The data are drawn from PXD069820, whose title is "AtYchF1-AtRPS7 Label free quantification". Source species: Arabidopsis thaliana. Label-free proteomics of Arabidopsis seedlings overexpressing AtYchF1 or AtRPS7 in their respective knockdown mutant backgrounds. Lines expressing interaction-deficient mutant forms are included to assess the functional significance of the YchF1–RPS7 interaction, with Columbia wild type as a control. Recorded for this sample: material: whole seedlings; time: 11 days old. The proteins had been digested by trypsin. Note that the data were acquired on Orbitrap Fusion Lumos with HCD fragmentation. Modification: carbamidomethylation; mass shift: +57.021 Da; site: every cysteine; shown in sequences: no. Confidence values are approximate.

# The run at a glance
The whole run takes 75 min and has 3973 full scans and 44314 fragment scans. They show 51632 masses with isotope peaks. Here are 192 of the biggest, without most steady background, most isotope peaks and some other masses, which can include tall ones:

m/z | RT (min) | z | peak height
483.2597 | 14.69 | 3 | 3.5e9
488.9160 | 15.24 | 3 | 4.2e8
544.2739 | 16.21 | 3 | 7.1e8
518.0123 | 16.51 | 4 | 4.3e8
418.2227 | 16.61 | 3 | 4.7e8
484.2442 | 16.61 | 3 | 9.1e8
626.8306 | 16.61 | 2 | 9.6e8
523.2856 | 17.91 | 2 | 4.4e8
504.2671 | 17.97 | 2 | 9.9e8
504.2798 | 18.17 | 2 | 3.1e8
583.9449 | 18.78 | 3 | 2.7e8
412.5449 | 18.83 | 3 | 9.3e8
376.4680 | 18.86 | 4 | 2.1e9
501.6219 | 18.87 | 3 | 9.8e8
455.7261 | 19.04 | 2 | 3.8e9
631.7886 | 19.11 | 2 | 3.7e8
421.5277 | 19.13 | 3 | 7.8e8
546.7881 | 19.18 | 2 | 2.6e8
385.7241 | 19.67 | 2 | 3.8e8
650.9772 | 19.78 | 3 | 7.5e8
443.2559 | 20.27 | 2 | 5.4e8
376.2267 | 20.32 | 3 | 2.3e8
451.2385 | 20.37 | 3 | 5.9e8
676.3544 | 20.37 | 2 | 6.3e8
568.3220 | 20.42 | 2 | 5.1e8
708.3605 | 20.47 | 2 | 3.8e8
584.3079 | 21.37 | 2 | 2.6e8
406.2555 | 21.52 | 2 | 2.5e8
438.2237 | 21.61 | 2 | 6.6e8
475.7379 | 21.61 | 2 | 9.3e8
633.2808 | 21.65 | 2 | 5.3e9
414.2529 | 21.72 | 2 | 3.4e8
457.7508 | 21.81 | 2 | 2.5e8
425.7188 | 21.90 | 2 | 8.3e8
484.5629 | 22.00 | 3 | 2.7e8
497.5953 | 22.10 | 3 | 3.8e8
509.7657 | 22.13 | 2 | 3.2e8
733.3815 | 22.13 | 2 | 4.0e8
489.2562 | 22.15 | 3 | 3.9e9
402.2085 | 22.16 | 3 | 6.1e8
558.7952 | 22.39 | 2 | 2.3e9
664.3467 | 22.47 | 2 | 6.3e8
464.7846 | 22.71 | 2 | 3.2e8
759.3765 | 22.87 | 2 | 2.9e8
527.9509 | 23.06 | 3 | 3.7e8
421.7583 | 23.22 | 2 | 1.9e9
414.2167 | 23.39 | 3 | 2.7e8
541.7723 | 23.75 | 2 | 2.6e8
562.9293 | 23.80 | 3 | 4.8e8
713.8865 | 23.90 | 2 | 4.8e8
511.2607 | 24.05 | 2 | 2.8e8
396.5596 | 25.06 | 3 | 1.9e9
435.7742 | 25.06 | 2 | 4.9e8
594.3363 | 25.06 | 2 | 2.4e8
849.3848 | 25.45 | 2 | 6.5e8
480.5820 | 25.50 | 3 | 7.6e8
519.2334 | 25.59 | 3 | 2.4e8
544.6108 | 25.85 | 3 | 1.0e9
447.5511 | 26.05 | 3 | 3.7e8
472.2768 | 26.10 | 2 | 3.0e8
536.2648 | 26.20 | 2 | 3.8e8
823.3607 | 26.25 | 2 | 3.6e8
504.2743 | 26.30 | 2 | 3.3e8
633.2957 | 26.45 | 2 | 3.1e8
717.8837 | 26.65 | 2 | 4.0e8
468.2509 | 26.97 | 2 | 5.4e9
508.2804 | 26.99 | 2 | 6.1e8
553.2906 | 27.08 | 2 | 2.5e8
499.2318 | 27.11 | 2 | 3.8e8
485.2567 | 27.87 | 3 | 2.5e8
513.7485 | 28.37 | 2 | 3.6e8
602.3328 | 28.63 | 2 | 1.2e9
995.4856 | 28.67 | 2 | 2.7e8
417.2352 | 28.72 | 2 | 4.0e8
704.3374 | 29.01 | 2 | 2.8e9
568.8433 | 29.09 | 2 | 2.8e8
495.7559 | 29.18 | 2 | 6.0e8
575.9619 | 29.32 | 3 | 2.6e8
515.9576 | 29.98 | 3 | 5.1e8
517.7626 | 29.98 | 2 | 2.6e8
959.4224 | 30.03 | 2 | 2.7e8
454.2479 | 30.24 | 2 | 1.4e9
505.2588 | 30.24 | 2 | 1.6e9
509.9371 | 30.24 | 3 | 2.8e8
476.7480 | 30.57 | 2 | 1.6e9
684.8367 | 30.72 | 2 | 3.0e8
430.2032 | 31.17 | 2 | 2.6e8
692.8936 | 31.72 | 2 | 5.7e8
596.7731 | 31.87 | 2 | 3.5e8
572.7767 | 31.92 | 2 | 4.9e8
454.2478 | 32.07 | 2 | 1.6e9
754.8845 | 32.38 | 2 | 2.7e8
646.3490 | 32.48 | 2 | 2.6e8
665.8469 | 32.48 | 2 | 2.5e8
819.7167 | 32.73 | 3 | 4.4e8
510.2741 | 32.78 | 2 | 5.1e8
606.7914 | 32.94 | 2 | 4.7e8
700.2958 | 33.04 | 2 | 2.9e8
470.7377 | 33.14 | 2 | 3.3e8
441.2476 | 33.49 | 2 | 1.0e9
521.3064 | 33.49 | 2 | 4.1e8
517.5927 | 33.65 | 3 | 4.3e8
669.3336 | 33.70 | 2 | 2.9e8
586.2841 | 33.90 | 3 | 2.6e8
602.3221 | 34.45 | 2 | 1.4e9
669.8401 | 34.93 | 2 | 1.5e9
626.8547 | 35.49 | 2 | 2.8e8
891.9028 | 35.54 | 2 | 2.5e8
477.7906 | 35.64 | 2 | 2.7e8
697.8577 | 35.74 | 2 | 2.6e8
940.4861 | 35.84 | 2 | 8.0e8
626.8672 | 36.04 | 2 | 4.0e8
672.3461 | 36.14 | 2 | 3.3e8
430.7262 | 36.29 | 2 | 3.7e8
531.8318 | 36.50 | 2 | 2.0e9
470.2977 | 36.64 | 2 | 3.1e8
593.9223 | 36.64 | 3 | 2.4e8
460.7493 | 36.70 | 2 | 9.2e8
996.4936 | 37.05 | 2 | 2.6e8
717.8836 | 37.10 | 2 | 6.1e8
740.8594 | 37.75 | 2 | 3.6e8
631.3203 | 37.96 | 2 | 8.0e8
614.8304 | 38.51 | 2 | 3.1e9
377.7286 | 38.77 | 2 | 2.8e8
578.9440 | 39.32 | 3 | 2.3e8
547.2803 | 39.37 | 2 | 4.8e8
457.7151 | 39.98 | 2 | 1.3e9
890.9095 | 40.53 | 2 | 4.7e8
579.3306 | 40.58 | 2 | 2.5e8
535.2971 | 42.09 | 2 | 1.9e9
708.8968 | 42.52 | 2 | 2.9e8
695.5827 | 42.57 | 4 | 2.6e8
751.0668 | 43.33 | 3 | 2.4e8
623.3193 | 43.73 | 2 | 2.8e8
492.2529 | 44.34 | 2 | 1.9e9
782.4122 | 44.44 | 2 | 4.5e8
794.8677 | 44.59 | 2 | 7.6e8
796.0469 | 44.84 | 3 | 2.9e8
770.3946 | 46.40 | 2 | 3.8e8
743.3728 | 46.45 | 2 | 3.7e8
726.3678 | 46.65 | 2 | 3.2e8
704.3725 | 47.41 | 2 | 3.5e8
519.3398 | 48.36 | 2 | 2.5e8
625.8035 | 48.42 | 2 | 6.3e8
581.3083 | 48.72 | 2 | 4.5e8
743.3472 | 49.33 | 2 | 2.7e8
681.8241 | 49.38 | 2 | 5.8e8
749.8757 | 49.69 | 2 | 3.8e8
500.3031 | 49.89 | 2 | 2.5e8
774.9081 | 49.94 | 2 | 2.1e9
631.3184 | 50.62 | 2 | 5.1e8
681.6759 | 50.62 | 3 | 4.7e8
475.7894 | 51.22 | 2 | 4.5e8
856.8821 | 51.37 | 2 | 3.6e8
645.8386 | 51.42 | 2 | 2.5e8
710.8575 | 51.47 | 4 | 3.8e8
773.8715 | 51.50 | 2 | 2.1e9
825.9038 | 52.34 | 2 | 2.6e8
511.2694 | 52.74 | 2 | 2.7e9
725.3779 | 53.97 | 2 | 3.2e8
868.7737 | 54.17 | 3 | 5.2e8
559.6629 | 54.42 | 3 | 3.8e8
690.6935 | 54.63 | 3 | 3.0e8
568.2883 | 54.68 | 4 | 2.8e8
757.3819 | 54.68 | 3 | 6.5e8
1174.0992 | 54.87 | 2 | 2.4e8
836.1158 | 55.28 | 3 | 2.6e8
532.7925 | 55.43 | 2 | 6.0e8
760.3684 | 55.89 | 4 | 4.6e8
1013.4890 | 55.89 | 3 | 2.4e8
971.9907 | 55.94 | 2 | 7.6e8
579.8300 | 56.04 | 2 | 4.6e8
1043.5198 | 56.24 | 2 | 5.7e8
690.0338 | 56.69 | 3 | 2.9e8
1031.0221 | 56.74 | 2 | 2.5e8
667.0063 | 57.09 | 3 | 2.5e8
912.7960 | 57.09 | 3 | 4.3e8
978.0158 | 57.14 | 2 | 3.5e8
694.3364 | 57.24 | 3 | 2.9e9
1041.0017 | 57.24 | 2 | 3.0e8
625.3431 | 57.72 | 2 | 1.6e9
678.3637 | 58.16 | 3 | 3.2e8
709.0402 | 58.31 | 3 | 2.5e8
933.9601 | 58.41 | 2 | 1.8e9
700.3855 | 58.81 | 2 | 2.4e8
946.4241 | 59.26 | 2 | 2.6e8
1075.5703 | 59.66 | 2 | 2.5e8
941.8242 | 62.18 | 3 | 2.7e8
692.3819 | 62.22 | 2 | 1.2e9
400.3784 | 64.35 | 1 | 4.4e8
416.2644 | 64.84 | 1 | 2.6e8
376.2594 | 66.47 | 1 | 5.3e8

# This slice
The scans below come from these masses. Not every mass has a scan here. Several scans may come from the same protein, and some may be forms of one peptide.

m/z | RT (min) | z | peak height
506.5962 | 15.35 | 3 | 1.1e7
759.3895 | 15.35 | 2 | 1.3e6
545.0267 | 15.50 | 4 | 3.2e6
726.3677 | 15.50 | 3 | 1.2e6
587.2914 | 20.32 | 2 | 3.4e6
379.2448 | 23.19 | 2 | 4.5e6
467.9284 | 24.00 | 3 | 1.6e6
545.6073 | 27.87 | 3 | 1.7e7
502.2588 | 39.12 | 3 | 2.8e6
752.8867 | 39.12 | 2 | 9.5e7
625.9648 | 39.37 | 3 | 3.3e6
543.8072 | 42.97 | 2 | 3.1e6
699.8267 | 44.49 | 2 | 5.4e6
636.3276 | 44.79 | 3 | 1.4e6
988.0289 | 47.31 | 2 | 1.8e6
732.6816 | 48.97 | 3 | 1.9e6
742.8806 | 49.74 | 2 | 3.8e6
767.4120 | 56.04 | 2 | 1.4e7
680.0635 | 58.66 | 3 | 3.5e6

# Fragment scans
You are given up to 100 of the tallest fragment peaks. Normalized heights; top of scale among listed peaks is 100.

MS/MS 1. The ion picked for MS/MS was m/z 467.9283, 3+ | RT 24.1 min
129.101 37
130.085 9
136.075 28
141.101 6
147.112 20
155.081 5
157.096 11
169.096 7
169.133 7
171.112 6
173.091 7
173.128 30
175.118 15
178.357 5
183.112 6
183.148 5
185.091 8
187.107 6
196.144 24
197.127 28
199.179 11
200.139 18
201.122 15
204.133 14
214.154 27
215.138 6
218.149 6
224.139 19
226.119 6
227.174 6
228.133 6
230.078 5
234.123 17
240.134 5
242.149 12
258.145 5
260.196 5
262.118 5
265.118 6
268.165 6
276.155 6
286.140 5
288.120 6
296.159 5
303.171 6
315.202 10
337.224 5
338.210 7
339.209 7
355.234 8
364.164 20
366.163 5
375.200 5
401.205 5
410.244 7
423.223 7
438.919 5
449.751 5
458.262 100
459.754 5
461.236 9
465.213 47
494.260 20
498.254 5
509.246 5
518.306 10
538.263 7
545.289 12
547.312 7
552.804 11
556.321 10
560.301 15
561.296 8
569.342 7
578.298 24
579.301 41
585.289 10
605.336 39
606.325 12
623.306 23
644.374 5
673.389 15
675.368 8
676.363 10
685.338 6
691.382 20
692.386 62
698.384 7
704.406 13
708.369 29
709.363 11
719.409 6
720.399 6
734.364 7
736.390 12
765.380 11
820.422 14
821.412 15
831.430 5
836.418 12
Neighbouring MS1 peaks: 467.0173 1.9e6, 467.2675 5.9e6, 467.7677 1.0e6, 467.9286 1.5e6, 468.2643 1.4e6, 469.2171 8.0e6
Labelled peaks: 175.12 -> y1 +R, 518.31 -> y5, 605.34 -> y6 +S, 303.17 -> y6²⁺, 704.41 -> y7 +V, 552.80 -> y11²⁺, 438.92 -> y13³⁺ +PI, 185.09 -> b2 +SP, 585.29 -> b6, 157.10 -> a2
Candidate: SPITADIVSGASKR - strong, 90%
Probably mixed in: NFLVGGAEK/2 at m/z 467.75, with 147.11 -> y1, 262.12 -> b2, 276.16 -> y2, 375.20 -> b3, 461.24 -> y5, 560.30 -> y6, 673.39 -> y7

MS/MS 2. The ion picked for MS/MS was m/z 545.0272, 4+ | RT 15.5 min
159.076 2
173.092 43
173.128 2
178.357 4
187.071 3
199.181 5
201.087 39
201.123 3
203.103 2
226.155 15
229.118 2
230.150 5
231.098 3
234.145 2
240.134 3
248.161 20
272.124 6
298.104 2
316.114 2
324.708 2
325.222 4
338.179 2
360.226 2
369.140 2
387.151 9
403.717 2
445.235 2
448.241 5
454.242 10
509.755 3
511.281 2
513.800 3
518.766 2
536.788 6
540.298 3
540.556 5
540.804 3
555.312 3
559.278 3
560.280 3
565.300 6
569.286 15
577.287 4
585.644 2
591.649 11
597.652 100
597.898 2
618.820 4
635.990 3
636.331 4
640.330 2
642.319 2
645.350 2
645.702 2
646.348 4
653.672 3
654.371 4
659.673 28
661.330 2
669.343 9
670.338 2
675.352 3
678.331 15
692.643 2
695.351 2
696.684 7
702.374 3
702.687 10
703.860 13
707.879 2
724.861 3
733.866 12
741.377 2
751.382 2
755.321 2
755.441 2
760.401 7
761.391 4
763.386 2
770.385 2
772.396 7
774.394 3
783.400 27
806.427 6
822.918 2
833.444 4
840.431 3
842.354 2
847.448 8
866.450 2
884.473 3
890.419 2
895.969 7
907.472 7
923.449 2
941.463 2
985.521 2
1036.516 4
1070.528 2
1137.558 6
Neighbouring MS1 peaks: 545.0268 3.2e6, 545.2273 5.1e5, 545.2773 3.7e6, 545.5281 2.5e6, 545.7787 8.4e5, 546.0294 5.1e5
Labelled peaks: 248.16 -> y2 +TK, 448.24 -> y4 +AE, 577.29 -> y5 +E, 678.33 -> y6 +T, 806.43 -> y7 +K, 403.72 -> y7²⁺, 907.47 -> y8 +T, 454.24 -> y8²⁺, 1036.52 -> y9 +E, 518.77 -> y9²⁺, 1137.56 -> y10 +T, 569.29 -> y10²⁺, 618.82 -> y11²⁺ +V, 669.34 -> y12²⁺ +T, 733.87 -> y13²⁺ +E, 783.40 -> y14²⁺ +V, 847.45 -> y15²⁺ +K, 565.30 -> y15³⁺, 895.97 -> y16²⁺ +P, 597.65 -> y16³⁺, 635.99 -> y17³⁺ +D, 659.67 -> y18³⁺ +A, 702.69 -> y19³⁺ +E, 201.09 -> b2 +AE, 272.12 -> b3 +A, 387.15 -> b4 +D, 941.46 -> b9, 230.15 -> y2-H2O, 559.28 -> y5-H2O, 445.24 -> y8-H2O²⁺, 509.76 -> y9-H2O²⁺, 560.28 -> y10-H2O²⁺, 724.86 -> y13-H2O²⁺, 774.39 -> y14-H2O²⁺, 369.14 -> b4-H2O, 923.45 -> b9-H2O, 741.38 -> b14-H2O²⁺, 173.09 -> a2, 159.08 -> int. AD-CO, 173.13 -> int. TV-CO, 187.07 -> int. AD, 201.12 -> int. TV, 203.10 -> int. ET-CO, 226.16 -> int. PK, 229.12 -> int. VE, 231.10 -> int. ET, 298.10 -> int. EAD-H2O, 316.11 -> int. EAD, 325.22 -> int. PKV, 555.31 -> int. PKVET
Candidate: AEADPKVETVTETKTEAETK - very strong, 99%

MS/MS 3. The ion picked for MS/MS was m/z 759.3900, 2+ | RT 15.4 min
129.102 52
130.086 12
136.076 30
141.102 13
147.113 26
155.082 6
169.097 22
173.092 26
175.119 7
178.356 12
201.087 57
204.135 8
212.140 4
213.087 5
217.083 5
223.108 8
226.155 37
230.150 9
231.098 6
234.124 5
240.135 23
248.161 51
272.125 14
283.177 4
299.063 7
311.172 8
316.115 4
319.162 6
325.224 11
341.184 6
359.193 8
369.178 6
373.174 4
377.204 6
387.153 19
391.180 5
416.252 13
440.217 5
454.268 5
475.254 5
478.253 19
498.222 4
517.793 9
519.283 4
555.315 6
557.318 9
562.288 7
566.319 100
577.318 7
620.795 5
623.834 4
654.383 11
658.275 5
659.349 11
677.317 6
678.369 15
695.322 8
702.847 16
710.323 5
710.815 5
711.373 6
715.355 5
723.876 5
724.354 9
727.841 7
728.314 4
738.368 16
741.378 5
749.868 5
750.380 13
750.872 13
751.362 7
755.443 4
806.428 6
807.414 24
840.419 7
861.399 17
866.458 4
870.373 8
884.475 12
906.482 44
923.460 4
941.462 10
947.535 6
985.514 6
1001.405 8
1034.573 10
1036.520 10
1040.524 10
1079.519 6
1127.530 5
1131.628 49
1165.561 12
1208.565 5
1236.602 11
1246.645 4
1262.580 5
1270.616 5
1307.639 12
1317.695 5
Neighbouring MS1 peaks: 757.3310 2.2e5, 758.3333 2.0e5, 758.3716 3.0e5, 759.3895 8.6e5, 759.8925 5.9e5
Relative to scan 2, the neutral mass is about 659.31 Da lighter. Shared peaks include scan 2's b2, b3, b4, b9 and y2. Moved by the same mass, divided by the ion's charge: that scan's y7 to 147.11 (y1 here), y9 to 377.20 (y3 here), y10 to 478.25 (y4 here), y15²⁺ to 517.79 (y9²⁺ here), y16²⁺ to 566.32 (y10²⁺ here).
Labelled peaks: 147.11 -> y1 +K, 248.16 -> y2 +T, 377.20 -> y3 +E, 478.25 -> y4 +T, 577.32 -> y5 +V, 678.37 -> y6 +T, 807.41 -> y7 +E, 906.48 -> y8 +V, 1034.57 -> y9 +K, 517.79 -> y9²⁺, 1131.63 -> y10 +P, 566.32 -> y10²⁺, 1246.65 -> y11 +D, 623.83 -> y11²⁺, 1317.70 -> y12 +A, 659.35 -> y12²⁺, 723.88 -> y13²⁺ +E, 201.09 -> b2 +AE, 272.13 -> b3 +A, 387.15 -> b4 +D, 711.37 -> b7 +PKV, 840.42 -> b8 +E, 941.46 -> b9 +T, 1040.52 -> b10 +V, 1270.62 -> b12 +TE, 129.10 -> y1-H2O, 130.09 -> y1-NH3, 230.15 -> y2-H2O, 359.19 -> y3-H2O, 557.32 -> y10-H2O²⁺, 715.36 -> y13-NH3²⁺, 923.46 -> b9-H2O, 562.29 -> b11-H2O²⁺, 173.09 -> a2, 750.38 -> p-H2O²⁺, 750.87 -> p-NH3²⁺, 213.09 -> int. DP, 226.16 -> int. PK, 231.10 -> int. ET, 316.12 -> int. EAD, 325.22 -> int. PKV, 341.18 -> int. DPK, 454.27 -> int. PKVE, 555.32 -> int. PKVET, 654.38 -> int. PKVETV
Candidate: AEADPKVETVTETK - very strong, 99%

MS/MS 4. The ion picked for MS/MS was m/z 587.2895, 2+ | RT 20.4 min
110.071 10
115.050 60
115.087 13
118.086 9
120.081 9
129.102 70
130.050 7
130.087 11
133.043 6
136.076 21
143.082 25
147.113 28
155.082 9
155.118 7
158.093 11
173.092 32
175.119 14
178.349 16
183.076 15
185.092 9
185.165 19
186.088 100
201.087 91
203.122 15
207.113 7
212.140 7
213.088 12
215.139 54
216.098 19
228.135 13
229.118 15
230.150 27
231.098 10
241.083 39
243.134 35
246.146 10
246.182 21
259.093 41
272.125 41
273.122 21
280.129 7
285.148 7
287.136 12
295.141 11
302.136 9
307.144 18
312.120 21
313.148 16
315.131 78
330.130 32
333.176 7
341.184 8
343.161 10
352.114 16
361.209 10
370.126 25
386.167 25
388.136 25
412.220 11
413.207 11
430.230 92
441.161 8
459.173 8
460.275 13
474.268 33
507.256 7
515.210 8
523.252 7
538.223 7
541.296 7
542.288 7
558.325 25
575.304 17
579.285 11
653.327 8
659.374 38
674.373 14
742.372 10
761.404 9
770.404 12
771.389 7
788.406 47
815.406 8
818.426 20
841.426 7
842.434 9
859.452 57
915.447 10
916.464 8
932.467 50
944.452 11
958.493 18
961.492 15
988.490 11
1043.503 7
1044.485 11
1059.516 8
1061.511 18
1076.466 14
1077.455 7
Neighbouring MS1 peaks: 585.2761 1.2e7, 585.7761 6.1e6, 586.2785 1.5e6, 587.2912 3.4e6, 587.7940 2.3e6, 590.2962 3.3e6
Labelled peaks: 118.09 -> y1 +V, 246.15 -> y2 +Q, 333.18 -> y3 +S, 430.23 -> y4 +P, 558.33 -> y5 +K, 659.37 -> y6 +T, 859.45 -> y8 +AE, 988.49 -> y9 +E, 115.05 -> b1 +[+43.0058]-A, 186.09 -> b2 +A, 315.13 -> b3 +E, 386.17 -> b4 +A, 515.21 -> b5 +E, 228.14 -> y2-H2O, 229.12 -> y2-NH3, 412.22 -> y4-H2O, 413.21 -> y4-NH3, 541.30 -> y5-NH3, 770.40 -> y7-H2O, 771.39 -> y7-NH3, 158.09 -> a2, 287.14 -> a3, 272.13 -> int. AEA, 295.14 -> int. PSQ-H2O, 302.14 -> int. AET, 312.12 -> int. EAE-H2O, 313.15 -> int. PSQ, 330.13 -> int. EAE
Candidate: [+43.0058]-AAEAETKPSQV - strong, 90%

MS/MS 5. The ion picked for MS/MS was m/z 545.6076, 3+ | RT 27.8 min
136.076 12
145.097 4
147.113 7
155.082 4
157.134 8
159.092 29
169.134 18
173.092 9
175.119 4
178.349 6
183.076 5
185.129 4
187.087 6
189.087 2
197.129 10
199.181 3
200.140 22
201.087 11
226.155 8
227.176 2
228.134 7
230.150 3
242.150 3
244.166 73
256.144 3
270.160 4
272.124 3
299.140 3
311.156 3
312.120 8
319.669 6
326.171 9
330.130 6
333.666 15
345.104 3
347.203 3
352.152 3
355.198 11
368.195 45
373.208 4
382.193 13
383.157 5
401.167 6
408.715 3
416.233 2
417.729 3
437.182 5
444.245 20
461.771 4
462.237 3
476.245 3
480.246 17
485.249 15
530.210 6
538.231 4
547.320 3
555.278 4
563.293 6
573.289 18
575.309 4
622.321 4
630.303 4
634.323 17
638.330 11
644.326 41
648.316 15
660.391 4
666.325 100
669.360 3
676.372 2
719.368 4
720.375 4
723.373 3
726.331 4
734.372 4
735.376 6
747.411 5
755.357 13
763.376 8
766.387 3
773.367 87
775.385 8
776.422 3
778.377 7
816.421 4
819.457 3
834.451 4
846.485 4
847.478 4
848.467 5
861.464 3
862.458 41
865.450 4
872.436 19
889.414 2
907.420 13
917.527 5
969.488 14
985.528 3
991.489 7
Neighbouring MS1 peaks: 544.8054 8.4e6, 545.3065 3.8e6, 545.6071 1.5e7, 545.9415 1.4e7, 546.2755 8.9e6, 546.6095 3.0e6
Labelled peaks: 147.11 -> y1 +K, 244.17 -> y2 +P, 373.21 -> y3 +E, 444.25 -> y4 +A, 573.29 -> y5 +E, 644.33 -> y6 +A, 773.37 -> y7 +E, 872.44 -> y8 +V, 969.49 -> y9 +P, 485.25 -> y9²⁺, 230.15 -> b2 +KT, 480.25 -> b4 +SY, 666.33 -> b5 +W, 333.67 -> b5²⁺, 763.38 -> b6 +P, 382.19 -> b6²⁺, 991.49 -> b8 +VE, 226.16 -> y2-H2O, 355.20 -> y3-H2O, 555.28 -> y5-H2O, 755.36 -> y7-H2O, 476.25 -> y9-H2O²⁺, 462.24 -> b4-H2O, 648.32 -> b5-H2O, 638.33 -> a5, 169.13 -> int. PV-CO, 173.09 -> int. EA-CO, 183.08 -> int. EA-H2O, 189.09 -> int. TS, 197.13 -> int. PV, 201.09 -> int. EA, 272.12 -> int. AEA, 312.12 -> int. EAE-H2O, 326.17 -> int. PVE, 330.13 -> int. EAE, 352.15 -> int. TSY, 401.17 -> int. EAEA, 437.18 -> int. SYW, 538.23 -> int. TSYW, 136.08 -> Y immonium
Candidate: KTSYWPVEAEAEPK - very strong, 99%

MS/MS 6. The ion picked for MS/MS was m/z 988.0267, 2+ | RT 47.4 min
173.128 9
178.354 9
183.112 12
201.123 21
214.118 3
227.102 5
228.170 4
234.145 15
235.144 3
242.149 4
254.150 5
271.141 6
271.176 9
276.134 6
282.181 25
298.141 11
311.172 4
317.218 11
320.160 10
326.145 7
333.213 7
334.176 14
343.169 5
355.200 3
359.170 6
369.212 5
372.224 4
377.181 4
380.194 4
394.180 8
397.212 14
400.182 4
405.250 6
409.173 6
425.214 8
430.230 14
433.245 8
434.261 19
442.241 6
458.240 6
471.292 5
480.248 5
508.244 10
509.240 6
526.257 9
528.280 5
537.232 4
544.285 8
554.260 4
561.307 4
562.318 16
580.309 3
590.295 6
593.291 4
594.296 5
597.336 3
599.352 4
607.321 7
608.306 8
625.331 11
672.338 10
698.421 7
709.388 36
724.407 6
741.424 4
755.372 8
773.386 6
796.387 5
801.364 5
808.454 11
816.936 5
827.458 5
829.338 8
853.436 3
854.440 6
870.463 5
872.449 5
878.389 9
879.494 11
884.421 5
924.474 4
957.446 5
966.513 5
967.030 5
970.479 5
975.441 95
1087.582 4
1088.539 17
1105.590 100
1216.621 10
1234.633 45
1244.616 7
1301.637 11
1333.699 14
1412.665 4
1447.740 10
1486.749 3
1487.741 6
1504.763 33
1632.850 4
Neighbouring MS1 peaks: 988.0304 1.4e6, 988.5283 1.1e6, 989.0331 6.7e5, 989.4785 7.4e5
Labelled peaks: 234.15 -> y2 +SK, 333.21 -> y3 +V, 434.26 -> y4 +T, 562.32 -> y5 +Q, 709.39 -> y6 +F, 808.45 -> y7 +V, 879.49 -> y8 +A, 1105.59 -> y10 +PE, 1234.63 -> y11 +E, 1333.70 -> y12 +V, 1447.74 -> y13 +N, 1504.76 -> y14 +G, 201.12 -> b2 +VT, 471.29 -> b4 +VK[+43.0058], 741.42 -> b7 +GNV, 870.46 -> b8 +E, 1087.58 -> y10-H2O, 1216.62 -> y11-H2O, 1486.75 -> y14-H2O, 1487.74 -> y14-NH3, 183.11 -> b2-H2O, 282.18 -> b3-H2O, 625.33 -> b6-NH3, 853.44 -> b8-NH3, 173.13 -> a2, 214.12 -> int. NV, 227.10 -> int. EP, 271.14 -> int. GNV, 271.18 -> int. VK[+43.0058], 276.13 -> int. FQ, 298.14 -> int. PEA, 359.17 -> int. FQT-H2O, 372.22 -> int. TVK[+43.0058], 377.18 -> int. FQT, 400.18 -> int. GNVE, 442.24 -> int. VK[+43.0058]GN, 672.34 -> int. PEAVFQ
Candidate: VTVK[+43.0058]GNVEPEAVFQTVSK - strong, 90%

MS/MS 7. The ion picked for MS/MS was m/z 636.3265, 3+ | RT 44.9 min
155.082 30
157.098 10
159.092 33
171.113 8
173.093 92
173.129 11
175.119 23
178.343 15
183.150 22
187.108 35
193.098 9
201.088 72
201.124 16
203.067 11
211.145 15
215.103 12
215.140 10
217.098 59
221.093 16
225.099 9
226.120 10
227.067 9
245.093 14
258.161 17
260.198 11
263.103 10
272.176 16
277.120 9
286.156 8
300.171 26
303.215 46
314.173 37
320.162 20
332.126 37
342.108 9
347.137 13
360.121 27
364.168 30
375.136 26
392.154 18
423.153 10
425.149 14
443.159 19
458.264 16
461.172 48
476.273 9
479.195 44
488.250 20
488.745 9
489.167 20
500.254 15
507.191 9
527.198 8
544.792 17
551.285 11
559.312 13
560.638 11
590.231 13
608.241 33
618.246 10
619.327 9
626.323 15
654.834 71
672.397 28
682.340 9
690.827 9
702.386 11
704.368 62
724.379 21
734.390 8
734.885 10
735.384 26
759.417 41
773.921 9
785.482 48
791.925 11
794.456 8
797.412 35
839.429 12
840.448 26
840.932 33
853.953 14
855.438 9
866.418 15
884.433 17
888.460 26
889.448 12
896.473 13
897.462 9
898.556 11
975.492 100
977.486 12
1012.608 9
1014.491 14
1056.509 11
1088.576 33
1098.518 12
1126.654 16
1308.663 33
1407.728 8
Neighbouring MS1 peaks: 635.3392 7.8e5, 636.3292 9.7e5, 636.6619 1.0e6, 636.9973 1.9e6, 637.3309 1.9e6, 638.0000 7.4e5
Labelled peaks: 175.12 -> y1 +R, 303.22 -> y2 +K, 759.42 -> y7, 888.46 -> y8 +E, 975.49 -> y9 +S, 488.25 -> y9²⁺, 1088.58 -> y10 +I, 544.79 -> y10²⁺, 626.32 -> y11²⁺ +Y, 1308.66 -> y12 +G, 654.83 -> y12²⁺, 1407.73 -> y13 +V, 704.37 -> y13²⁺, 797.41 -> y14²⁺ +W, 853.95 -> y15²⁺ +L, 201.09 -> b2 +AE, 314.17 -> b3 +L, 500.25 -> b4 +W, 173.09 -> a2, 320.16 -> int. VGY, 159.09 -> W immonium
Candidate: AELWVGYISEGGNIDKR - very strong, 99%

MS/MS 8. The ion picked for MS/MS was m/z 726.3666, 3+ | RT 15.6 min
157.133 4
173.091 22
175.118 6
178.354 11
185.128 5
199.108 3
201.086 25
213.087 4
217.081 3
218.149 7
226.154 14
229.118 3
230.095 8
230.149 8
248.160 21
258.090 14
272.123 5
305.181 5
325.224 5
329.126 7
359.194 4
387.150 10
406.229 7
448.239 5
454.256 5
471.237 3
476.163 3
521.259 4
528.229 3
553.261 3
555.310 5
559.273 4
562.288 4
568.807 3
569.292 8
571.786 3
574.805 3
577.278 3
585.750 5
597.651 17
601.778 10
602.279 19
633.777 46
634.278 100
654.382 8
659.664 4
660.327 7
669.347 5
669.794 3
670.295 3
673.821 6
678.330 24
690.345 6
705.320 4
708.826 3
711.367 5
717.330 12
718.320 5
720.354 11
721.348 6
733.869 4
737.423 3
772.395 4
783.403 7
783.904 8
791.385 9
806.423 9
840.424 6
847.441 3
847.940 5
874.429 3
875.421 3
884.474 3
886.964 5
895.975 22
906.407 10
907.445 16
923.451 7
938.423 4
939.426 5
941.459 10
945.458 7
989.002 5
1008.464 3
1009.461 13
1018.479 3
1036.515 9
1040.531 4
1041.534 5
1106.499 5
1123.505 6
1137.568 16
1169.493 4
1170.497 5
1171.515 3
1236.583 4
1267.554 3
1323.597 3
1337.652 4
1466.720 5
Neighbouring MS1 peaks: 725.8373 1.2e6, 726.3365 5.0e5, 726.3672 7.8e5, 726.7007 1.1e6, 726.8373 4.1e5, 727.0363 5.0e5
Same neutral mass as scan 2, in a different charge state and at about the same time. Shared peaks include scan 2's y9, y10, y10²⁺, y12²⁺, y13²⁺, y14²⁺, y15²⁺ and y16²⁺.
Labelled peaks: 248.16 -> y2 +TK, 448.24 -> y4 +AE, 577.28 -> y5 +E, 678.33 -> y6 +T, 806.42 -> y7 +K, 1036.52 -> y9 +ET, 1137.57 -> y10 +T, 569.29 -> y10²⁺, 669.35 -> y12²⁺ +TV, 1466.72 -> y13 +E, 733.87 -> y13²⁺, 783.40 -> y14²⁺ +V, 847.44 -> y15²⁺ +K, 895.98 -> y16²⁺ +P, 989.00 -> y18²⁺ +AD, 201.09 -> b2 +AE, 272.12 -> b3 +A, 387.15 -> b4 +D, 711.37 -> b7 +PKV, 840.42 -> b8 +E, 941.46 -> b9 +T, 471.24 -> b9²⁺, 1040.53 -> b10 +V, 230.15 -> y2-H2O, 359.19 -> y3-H2O, 559.27 -> y5-H2O, 660.33 -> y6-H2O, 886.96 -> y16-H2O²⁺, 923.45 -> b9-H2O, 562.29 -> b11-H2O²⁺, 173.09 -> a2, 720.35 -> p-H2O³⁺, 325.22 -> int. PKV, 555.31 -> int. PKVET, 654.38 -> int. PKVETV, 783.90 -> y14²⁺ 13C, 847.94 -> y15²⁺ 13C, 1041.53 -> b10 13C
Candidate: AEADPKVETVTETKTEAETK - very strong, 99%
Probably mixed in: LAPCAM[+15.9949]AAQDTSAK/2 at m/z 725.84, with 185.13 -> b2, 218.15 -> y2, 305.18 -> y3, 406.23 -> y4, 521.26 -> y5, 791.39 -> y8, 938.42 -> y9, 1009.46 -> y10, 1169.49 -> y11

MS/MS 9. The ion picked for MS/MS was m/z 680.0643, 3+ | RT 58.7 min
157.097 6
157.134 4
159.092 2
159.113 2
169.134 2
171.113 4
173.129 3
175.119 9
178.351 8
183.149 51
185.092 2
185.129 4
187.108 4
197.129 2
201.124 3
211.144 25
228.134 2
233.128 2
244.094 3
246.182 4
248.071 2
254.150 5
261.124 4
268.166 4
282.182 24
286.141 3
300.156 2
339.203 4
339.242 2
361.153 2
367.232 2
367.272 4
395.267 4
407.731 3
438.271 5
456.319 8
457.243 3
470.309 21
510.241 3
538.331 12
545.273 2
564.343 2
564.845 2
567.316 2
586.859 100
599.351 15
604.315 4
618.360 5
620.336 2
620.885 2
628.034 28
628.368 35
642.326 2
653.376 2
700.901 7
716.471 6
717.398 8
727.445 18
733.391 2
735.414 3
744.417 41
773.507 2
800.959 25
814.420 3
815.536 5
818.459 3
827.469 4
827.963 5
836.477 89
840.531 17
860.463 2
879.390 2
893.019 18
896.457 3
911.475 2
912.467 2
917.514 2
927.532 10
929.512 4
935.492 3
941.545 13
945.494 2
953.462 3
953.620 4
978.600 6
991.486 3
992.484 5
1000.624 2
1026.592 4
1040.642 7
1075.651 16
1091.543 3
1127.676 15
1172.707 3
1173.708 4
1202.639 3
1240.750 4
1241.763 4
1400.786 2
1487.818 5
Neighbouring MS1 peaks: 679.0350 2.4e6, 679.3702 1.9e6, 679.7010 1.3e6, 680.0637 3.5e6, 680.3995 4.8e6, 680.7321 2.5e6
Labelled peaks: 175.12 -> y1 +R, 470.31 -> y4 +PVV, 599.35 -> y5 +E, 727.45 -> y6 +K, 840.53 -> y7 +L, 953.62 -> y8 +L, 1040.64 -> y9 +S, 1127.68 -> y10 +S, 564.34 -> y10²⁺, 620.89 -> y11²⁺ +L, 1400.79 -> y12 +C, 700.90 -> y12²⁺, 1487.82 -> y13 +S, 744.42 -> y13²⁺, 800.96 -> y14²⁺ +I, 836.48 -> y15²⁺ +A, 893.02 -> y16²⁺ +I, 941.55 -> y17²⁺ +P, 628.03 -> y17³⁺, 157.10 -> b2 +GV, 254.15 -> b3 +P, 367.23 -> b4 +I, 438.27 -> b5 +A, 735.41 -> y13-H2O²⁺, 827.47 -> y15-H2O²⁺, 827.96 -> y15-NH3²⁺, 339.24 -> a4, 157.13 -> int. IA-CO, 169.13 -> int. VP-CO, 173.13 -> int. IS-CO, 183.15 -> int. PI-CO, 185.13 -> int. IA, 197.13 -> int. VP, 201.12 -> int. IS, 211.14 -> int. PI, 248.07 -> int. SC, 282.18 -> int. PIA, 361.15 -> int. ISC, 395.27 -> int. PIAI, 642.33 -> int. PIAISC, 564.85 -> y10²⁺ 13C, 628.37 -> y17³⁺ 13C
Candidate: GVPIAISCLSSLLKEPVVR - very strong, 99%

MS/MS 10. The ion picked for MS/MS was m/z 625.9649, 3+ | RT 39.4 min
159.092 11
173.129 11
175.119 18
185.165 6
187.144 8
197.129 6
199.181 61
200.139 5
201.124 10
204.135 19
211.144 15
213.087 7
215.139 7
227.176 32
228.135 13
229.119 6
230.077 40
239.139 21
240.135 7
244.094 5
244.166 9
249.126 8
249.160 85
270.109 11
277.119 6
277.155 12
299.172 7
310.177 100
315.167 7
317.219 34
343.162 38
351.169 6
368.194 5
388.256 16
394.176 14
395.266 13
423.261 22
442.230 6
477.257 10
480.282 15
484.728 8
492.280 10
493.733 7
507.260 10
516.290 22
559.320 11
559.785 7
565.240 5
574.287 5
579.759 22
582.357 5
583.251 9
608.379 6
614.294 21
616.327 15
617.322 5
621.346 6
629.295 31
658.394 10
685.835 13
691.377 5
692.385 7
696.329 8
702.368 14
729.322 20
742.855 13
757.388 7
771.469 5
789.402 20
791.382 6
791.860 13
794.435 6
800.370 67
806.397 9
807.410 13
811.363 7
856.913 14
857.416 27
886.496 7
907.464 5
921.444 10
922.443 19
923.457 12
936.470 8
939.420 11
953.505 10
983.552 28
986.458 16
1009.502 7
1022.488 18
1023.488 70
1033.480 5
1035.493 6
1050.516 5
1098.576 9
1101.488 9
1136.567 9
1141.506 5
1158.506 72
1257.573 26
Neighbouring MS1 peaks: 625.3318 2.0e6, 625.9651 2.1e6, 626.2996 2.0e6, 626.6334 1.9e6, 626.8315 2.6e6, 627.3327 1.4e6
Labelled peaks: 175.12 -> y1 +R, 614.29 -> y4 +FYE, 729.32 -> y5 +D, 857.42 -> y6 +K, 986.46 -> y7 +E, 493.73 -> y7²⁺, 1101.49 -> y8 +D, 1158.51 -> y9 +G, 579.76 -> y9²⁺, 1257.57 -> y10 +V, 629.30 -> y10²⁺, 685.84 -> y11²⁺ +L, 742.86 -> y12²⁺ +N, 800.37 -> y13²⁺ +D, 856.91 -> y14²⁺ +I, 277.16 -> b2 +YI, 574.29 -> b10²⁺, 484.73 -> y7-H2O²⁺, 791.86 -> y13-NH3²⁺, 757.39 -> b7-H2O, 696.33 -> b12-H2O²⁺, 249.16 -> a2, 343.16 -> int. IDN, 442.23 -> int. DNLV
Candidate: YIDNLVGDEKDFYER - very strong, 99%
Probably mixed in: GPDPDLVAIAER/2 at m/z 626.83, with 270.11 -> b3, 559.32 -> y5, 658.39 -> y6, 771.47 -> y7, 886.50 -> y8, 983.55 -> y9, 1098.58 -> y10

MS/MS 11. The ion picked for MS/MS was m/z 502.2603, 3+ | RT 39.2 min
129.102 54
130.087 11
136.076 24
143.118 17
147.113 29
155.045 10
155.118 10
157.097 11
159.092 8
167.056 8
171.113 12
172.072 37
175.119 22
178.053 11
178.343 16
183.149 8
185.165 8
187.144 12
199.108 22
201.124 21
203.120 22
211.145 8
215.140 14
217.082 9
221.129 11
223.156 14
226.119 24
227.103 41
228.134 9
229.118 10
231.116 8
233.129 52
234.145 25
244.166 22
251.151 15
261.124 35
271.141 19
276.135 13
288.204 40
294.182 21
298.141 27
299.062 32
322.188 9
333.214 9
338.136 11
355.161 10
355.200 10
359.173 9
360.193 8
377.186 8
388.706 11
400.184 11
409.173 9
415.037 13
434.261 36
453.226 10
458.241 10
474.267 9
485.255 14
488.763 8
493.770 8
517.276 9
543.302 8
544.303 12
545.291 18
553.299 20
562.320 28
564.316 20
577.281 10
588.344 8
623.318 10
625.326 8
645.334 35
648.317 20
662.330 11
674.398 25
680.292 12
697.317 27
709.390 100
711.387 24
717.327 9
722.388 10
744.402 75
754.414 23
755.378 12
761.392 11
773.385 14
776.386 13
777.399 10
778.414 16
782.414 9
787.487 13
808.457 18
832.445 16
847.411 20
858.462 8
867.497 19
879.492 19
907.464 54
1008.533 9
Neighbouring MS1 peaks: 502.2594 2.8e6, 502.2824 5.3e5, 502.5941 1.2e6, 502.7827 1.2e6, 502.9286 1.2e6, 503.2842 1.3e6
Compared with scan 6, this peptide measures about 470.28 Da lighter. Shared peaks include scan 6's y2, y3, y4, y5, y6, y7 and y8. Moved by the same mass: that scan's b7 to 271.14 (b3 here), b8 to 400.18 (b4 here).
Labelled peaks: 147.11 -> y1 +K, 234.15 -> y2 +S, 333.21 -> y3 +V, 434.26 -> y4 +T, 562.32 -> y5 +Q, 709.39 -> y6 +F, 355.20 -> y6²⁺, 808.46 -> y7 +V, 879.49 -> y8 +A, 1008.53 -> y9 +E, 553.30 -> y10²⁺ +P, 172.07 -> b2 +GN, 271.14 -> b3 +V, 400.18 -> b4 +E, 697.32 -> b7 +PEA, 129.10 -> y1-H2O, 130.09 -> y1-NH3, 545.29 -> y5-NH3, 155.05 -> b2-NH3, 680.29 -> b7-NH3, 298.14 -> int. PEA, 359.17 -> int. FQT-H2O, 377.19 -> int. FQT
Candidate: GNVEPEAVFQTVSK - very strong, 99%

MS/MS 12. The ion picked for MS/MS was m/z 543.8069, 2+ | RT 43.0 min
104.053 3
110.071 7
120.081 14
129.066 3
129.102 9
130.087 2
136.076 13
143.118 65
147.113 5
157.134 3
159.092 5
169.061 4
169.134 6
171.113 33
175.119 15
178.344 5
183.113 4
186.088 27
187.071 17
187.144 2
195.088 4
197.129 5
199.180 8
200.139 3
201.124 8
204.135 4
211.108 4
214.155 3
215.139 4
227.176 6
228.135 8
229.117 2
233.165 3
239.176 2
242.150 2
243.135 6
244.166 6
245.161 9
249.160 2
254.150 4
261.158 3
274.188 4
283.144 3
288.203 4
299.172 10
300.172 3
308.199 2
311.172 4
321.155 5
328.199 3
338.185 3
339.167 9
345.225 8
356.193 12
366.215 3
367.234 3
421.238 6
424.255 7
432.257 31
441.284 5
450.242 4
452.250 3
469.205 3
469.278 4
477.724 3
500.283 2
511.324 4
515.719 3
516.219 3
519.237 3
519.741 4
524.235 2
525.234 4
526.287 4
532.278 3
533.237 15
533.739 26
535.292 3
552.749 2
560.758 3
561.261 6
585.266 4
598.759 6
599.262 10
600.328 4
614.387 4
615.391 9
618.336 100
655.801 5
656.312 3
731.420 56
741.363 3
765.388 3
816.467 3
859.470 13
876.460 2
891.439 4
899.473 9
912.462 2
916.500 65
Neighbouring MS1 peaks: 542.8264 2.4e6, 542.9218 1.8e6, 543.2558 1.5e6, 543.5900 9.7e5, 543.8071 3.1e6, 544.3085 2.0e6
Labelled peaks: 175.12 -> y1 +R, 274.19 -> y2 +V, 345.23 -> y3 +A, 432.26 -> y4 +S, 618.34 -> y5 +W, 731.42 -> y6 +I, 366.22 -> y6²⁺, 916.50 -> y8 +GQ, 171.11 -> b2 +GI, 228.14 -> b3 +G, 356.19 -> b4 +Q, 469.28 -> b5 +I, 328.20 -> y3-NH3, 600.33 -> y5-H2O, 421.24 -> y7-H2O²⁺, 899.47 -> y8-NH3, 450.24 -> y8-NH3²⁺, 338.19 -> b4-H2O, 339.17 -> b4-NH3, 452.25 -> b5-NH3, 143.12 -> a2, 200.14 -> a3, 441.28 -> a5, 535.29 -> p-NH3²⁺, 186.09 -> int. GQ, 214.16 -> int. QI-CO, 242.15 -> int. QI, 299.17 -> int. IGQ, 300.17 -> int. IW, 159.09 -> W immonium
Candidate: GIGQIWSAVR - very strong, 99%

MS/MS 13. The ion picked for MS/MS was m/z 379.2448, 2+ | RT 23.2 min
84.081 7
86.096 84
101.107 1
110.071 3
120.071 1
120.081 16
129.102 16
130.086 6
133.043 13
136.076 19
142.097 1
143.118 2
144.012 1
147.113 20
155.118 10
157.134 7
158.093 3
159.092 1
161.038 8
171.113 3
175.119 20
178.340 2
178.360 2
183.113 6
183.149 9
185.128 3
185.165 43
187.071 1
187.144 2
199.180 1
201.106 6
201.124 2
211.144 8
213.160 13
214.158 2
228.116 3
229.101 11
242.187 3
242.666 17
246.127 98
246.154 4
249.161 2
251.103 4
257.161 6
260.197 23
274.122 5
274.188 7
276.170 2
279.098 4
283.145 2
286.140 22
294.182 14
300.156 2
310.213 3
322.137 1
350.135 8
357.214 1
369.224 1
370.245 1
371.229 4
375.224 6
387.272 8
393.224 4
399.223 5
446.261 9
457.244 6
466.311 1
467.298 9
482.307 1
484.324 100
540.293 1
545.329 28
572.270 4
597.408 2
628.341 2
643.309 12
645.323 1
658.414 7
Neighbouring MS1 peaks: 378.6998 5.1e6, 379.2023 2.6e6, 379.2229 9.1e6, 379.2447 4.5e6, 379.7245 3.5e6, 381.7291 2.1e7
Labelled peaks: 147.11 -> y1 +K, 260.20 -> y2 +L, 375.22 -> y3 +D, 446.26 -> y4 +A, 545.33 -> y5 +V, 658.41 -> y6 +I, 213.16 -> b2 +VI, 129.10 -> y1-H2O, 130.09 -> y1-NH3, 242.19 -> y2-H2O, 357.21 -> y3-H2O, 185.17 -> a2, 286.14 -> int. VAD, 300.16 -> int. ADL, 399.22 -> int. IVAD, 84.08 -> K-NH3 immonium, 86.10 -> L/I immonium, 101.11 -> K immonium
Candidate: VIVADLK - very strong, 99%

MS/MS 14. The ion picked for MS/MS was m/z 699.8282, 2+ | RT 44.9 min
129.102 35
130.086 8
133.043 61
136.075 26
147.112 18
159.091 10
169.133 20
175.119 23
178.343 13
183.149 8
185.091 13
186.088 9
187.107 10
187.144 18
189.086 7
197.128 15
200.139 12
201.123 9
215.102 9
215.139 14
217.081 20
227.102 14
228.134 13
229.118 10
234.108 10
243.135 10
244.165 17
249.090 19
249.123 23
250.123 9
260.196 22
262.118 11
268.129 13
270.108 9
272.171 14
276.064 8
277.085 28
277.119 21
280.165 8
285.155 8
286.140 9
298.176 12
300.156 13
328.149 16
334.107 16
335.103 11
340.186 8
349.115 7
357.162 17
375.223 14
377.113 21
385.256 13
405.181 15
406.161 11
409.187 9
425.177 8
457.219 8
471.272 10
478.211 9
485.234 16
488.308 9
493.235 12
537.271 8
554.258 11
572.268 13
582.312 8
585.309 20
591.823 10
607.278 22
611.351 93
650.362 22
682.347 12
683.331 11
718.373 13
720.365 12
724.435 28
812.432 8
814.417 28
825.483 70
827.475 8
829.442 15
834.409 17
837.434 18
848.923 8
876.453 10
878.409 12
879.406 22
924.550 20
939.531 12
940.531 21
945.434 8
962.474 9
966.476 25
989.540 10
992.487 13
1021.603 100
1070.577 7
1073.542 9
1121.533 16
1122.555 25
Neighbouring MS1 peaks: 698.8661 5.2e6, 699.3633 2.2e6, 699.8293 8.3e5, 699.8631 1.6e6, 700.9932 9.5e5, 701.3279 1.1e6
Labelled peaks: 147.11 -> y1 +K, 260.20 -> y2 +I, 375.22 -> y3 +D, 488.31 -> y4 +I, 837.43 -> y7 +SFD, 966.48 -> y8 +E, 277.09 -> b2 +M[+15.9949]E, 334.11 -> b3 +G, 129.10 -> y1-H2O, 130.09 -> y1-NH3, 270.11 -> b3-CH4SO, 249.09 -> a2
Candidate: M[+15.9949]EGVESFDIDIK - strong, 90%

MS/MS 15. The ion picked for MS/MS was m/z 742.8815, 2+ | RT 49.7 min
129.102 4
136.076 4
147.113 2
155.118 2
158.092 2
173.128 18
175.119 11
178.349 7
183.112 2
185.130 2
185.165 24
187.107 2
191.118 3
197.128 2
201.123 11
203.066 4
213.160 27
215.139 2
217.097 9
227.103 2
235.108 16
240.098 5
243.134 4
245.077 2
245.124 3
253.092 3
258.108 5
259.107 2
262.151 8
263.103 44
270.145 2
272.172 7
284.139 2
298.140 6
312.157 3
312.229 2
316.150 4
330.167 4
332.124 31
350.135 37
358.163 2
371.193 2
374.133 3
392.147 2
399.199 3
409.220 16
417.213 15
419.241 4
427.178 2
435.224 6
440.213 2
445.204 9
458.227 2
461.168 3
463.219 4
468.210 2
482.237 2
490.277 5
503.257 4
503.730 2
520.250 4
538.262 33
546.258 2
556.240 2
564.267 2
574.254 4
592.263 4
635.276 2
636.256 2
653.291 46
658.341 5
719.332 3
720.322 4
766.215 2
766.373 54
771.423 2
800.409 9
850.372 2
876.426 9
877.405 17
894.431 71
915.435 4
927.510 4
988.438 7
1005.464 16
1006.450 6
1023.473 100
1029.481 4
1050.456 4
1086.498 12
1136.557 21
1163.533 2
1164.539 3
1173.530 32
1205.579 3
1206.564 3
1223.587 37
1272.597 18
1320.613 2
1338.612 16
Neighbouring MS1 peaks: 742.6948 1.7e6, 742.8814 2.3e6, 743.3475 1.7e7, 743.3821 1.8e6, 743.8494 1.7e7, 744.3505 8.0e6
Labelled peaks: 175.12 -> y1 +R, 272.17 -> y2 +P, 419.24 -> y3 +F, 490.28 -> y4 +A, 800.41 -> y6 +FY, 915.44 -> y7 +D, 458.23 -> y7²⁺, 1029.48 -> y8 +N, 1086.50 -> y9 +G, 1173.53 -> y10 +S, 1272.60 -> y11 +V, 213.16 -> b2 +VL, 312.23 -> b3 +V, 158.09 -> y1-NH3, 185.17 -> a2, 136.08 -> Y immonium
Candidate: VLVSGNDFYAFPR - very strong, 99%
Probably mixed in: FDSLEQLDEFSR/2 at m/z 743.35, with 262.15 -> y2, 263.10 -> b2, 350.14 -> b3, 409.22 -> y3, 463.22 -> b4, 538.26 -> y4, 592.26 -> b5, 653.29 -> y5, 720.32 -> b6, 766.37 -> y6, 894.43 -> y7, 1023.47 -> y8, 1136.56 -> y9, 1223.59 -> y10, 1338.61 -> y11

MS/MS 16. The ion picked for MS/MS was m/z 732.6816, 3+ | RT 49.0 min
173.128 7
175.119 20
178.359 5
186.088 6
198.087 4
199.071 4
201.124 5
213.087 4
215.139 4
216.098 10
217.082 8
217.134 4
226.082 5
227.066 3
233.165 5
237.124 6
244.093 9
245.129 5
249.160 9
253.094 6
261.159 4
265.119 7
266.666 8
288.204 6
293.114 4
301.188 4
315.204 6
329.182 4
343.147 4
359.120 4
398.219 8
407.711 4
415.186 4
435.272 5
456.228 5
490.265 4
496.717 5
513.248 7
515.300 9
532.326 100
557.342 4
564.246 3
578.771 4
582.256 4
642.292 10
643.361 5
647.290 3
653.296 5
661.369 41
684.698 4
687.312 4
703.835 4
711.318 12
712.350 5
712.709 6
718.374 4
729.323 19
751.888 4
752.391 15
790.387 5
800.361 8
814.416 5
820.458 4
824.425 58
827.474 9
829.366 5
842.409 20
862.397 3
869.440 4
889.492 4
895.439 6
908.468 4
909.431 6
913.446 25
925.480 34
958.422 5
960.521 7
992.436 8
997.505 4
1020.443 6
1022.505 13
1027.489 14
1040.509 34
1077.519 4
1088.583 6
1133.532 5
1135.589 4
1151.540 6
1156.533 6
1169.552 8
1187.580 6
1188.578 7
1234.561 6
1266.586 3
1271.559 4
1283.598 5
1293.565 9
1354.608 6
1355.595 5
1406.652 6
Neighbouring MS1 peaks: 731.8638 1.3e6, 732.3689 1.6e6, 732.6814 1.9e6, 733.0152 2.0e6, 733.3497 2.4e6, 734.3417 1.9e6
Labelled peaks: 175.12 -> y1 +R, 288.20 -> y2 +L, 435.27 -> y3 +F, 532.33 -> y4 +P, 266.67 -> y4²⁺, 661.37 -> y5 +E, 824.43 -> y6 +Y, 925.48 -> y7 +T, 1040.51 -> y8 +D, 1169.55 -> y9 +E, 1283.60 -> y10 +N, 261.16 -> b2 +LF, 398.22 -> b3 +H, 513.25 -> b4 +D, 642.29 -> b5 +E, 729.32 -> b6 +S, 842.41 -> b7 +L, 913.45 -> b8 +A, 1027.49 -> b9 +N, 1156.53 -> b10 +E, 578.77 -> b10²⁺, 1271.56 -> b11 +D, 515.30 -> y4-NH3, 643.36 -> y5-H2O, 1022.51 -> y8-H2O, 1151.54 -> y9-H2O, 711.32 -> b6-H2O, 895.44 -> b8-H2O, 233.17 -> a2, 814.42 -> a7, 173.13 -> int. SL-CO, 186.09 -> int. AN, 199.07 -> int. ES-H2O, 201.12 -> int. SL, 216.10 -> int. NE-CO, 217.08 -> int. ES, 217.13 -> int. PF-CO, 226.08 -> int. NE-H2O, 237.12 -> int. TY-CO, 244.09 -> int. NE, 245.13 -> int. PF, 253.09 -> int. HD, 265.12 -> int. TY, 293.11 -> int. YE, 359.12 -> int. NED
Candidate: LFHDESLANEDTYEPFLR - very strong, 99%

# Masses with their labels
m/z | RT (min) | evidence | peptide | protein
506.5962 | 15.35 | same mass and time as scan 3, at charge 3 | AEADPKVETVTETK | CCH
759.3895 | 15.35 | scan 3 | AEADPKVETVTETK | CCH
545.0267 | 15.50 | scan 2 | AEADPKVETVTETKTEAETK | CCH
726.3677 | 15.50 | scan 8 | AEADPKVETVTETKTEAETK | CCH
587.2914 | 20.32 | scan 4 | [+43.0058]-AAEAETKPSQV | CCH
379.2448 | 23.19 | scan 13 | VIVADLK | VHA-H
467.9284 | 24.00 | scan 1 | SPITADIVSGASKR | MAB16.20
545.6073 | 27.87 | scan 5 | KTSYWPVEAEAEPK | CCH
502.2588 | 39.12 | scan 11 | GNVEPEAVFQTVSK | CCH
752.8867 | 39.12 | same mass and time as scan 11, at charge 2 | GNVEPEAVFQTVSK | CCH
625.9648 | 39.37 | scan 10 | YIDNLVGDEKDFYER | MAB16.20
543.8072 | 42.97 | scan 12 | GIGQIWSAVR | At1g16790 (Q6NQG3)
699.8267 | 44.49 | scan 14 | M[+15.9949]EGVESFDIDIK | CCH
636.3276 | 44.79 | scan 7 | AELWVGYISEGGNIDKR | MAB16.20
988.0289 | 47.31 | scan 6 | VTVK[+43.0058]GNVEPEAVFQTVSK | CCH
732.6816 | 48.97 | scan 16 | LFHDESLANEDTYEPFLR | VHA-H
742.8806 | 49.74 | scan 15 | VLVSGNDFYAFPR | MAB16.20
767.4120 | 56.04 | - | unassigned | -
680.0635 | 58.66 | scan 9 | GVPIAISCLSSLLKEPVVR | VHA-H

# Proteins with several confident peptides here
- Scans 1, 7, 10 and 15: 4 peptides of Alpha/beta-Hydrolases superfamily protein (MAB16.20, F4K2Y3). These scans cover residues 77-90, 235-247, 270-286 and 621-635 of its 730 residues.
- Scans 2, 3, 4, 5, 6, 8, 11 and 14: 7 peptides of Copper transport protein CCH (CCH, O82089). These scans cover residues 27-38, 42-59, 63-96 and 111-121 of its 121 residues.
- Scans 9, 13 and 16: 3 peptides of V-type proton ATPase subunit H (VHA-H, Q9LX65). These scans cover residues 94-111, 171-189 and 396-402 of its 441 residues.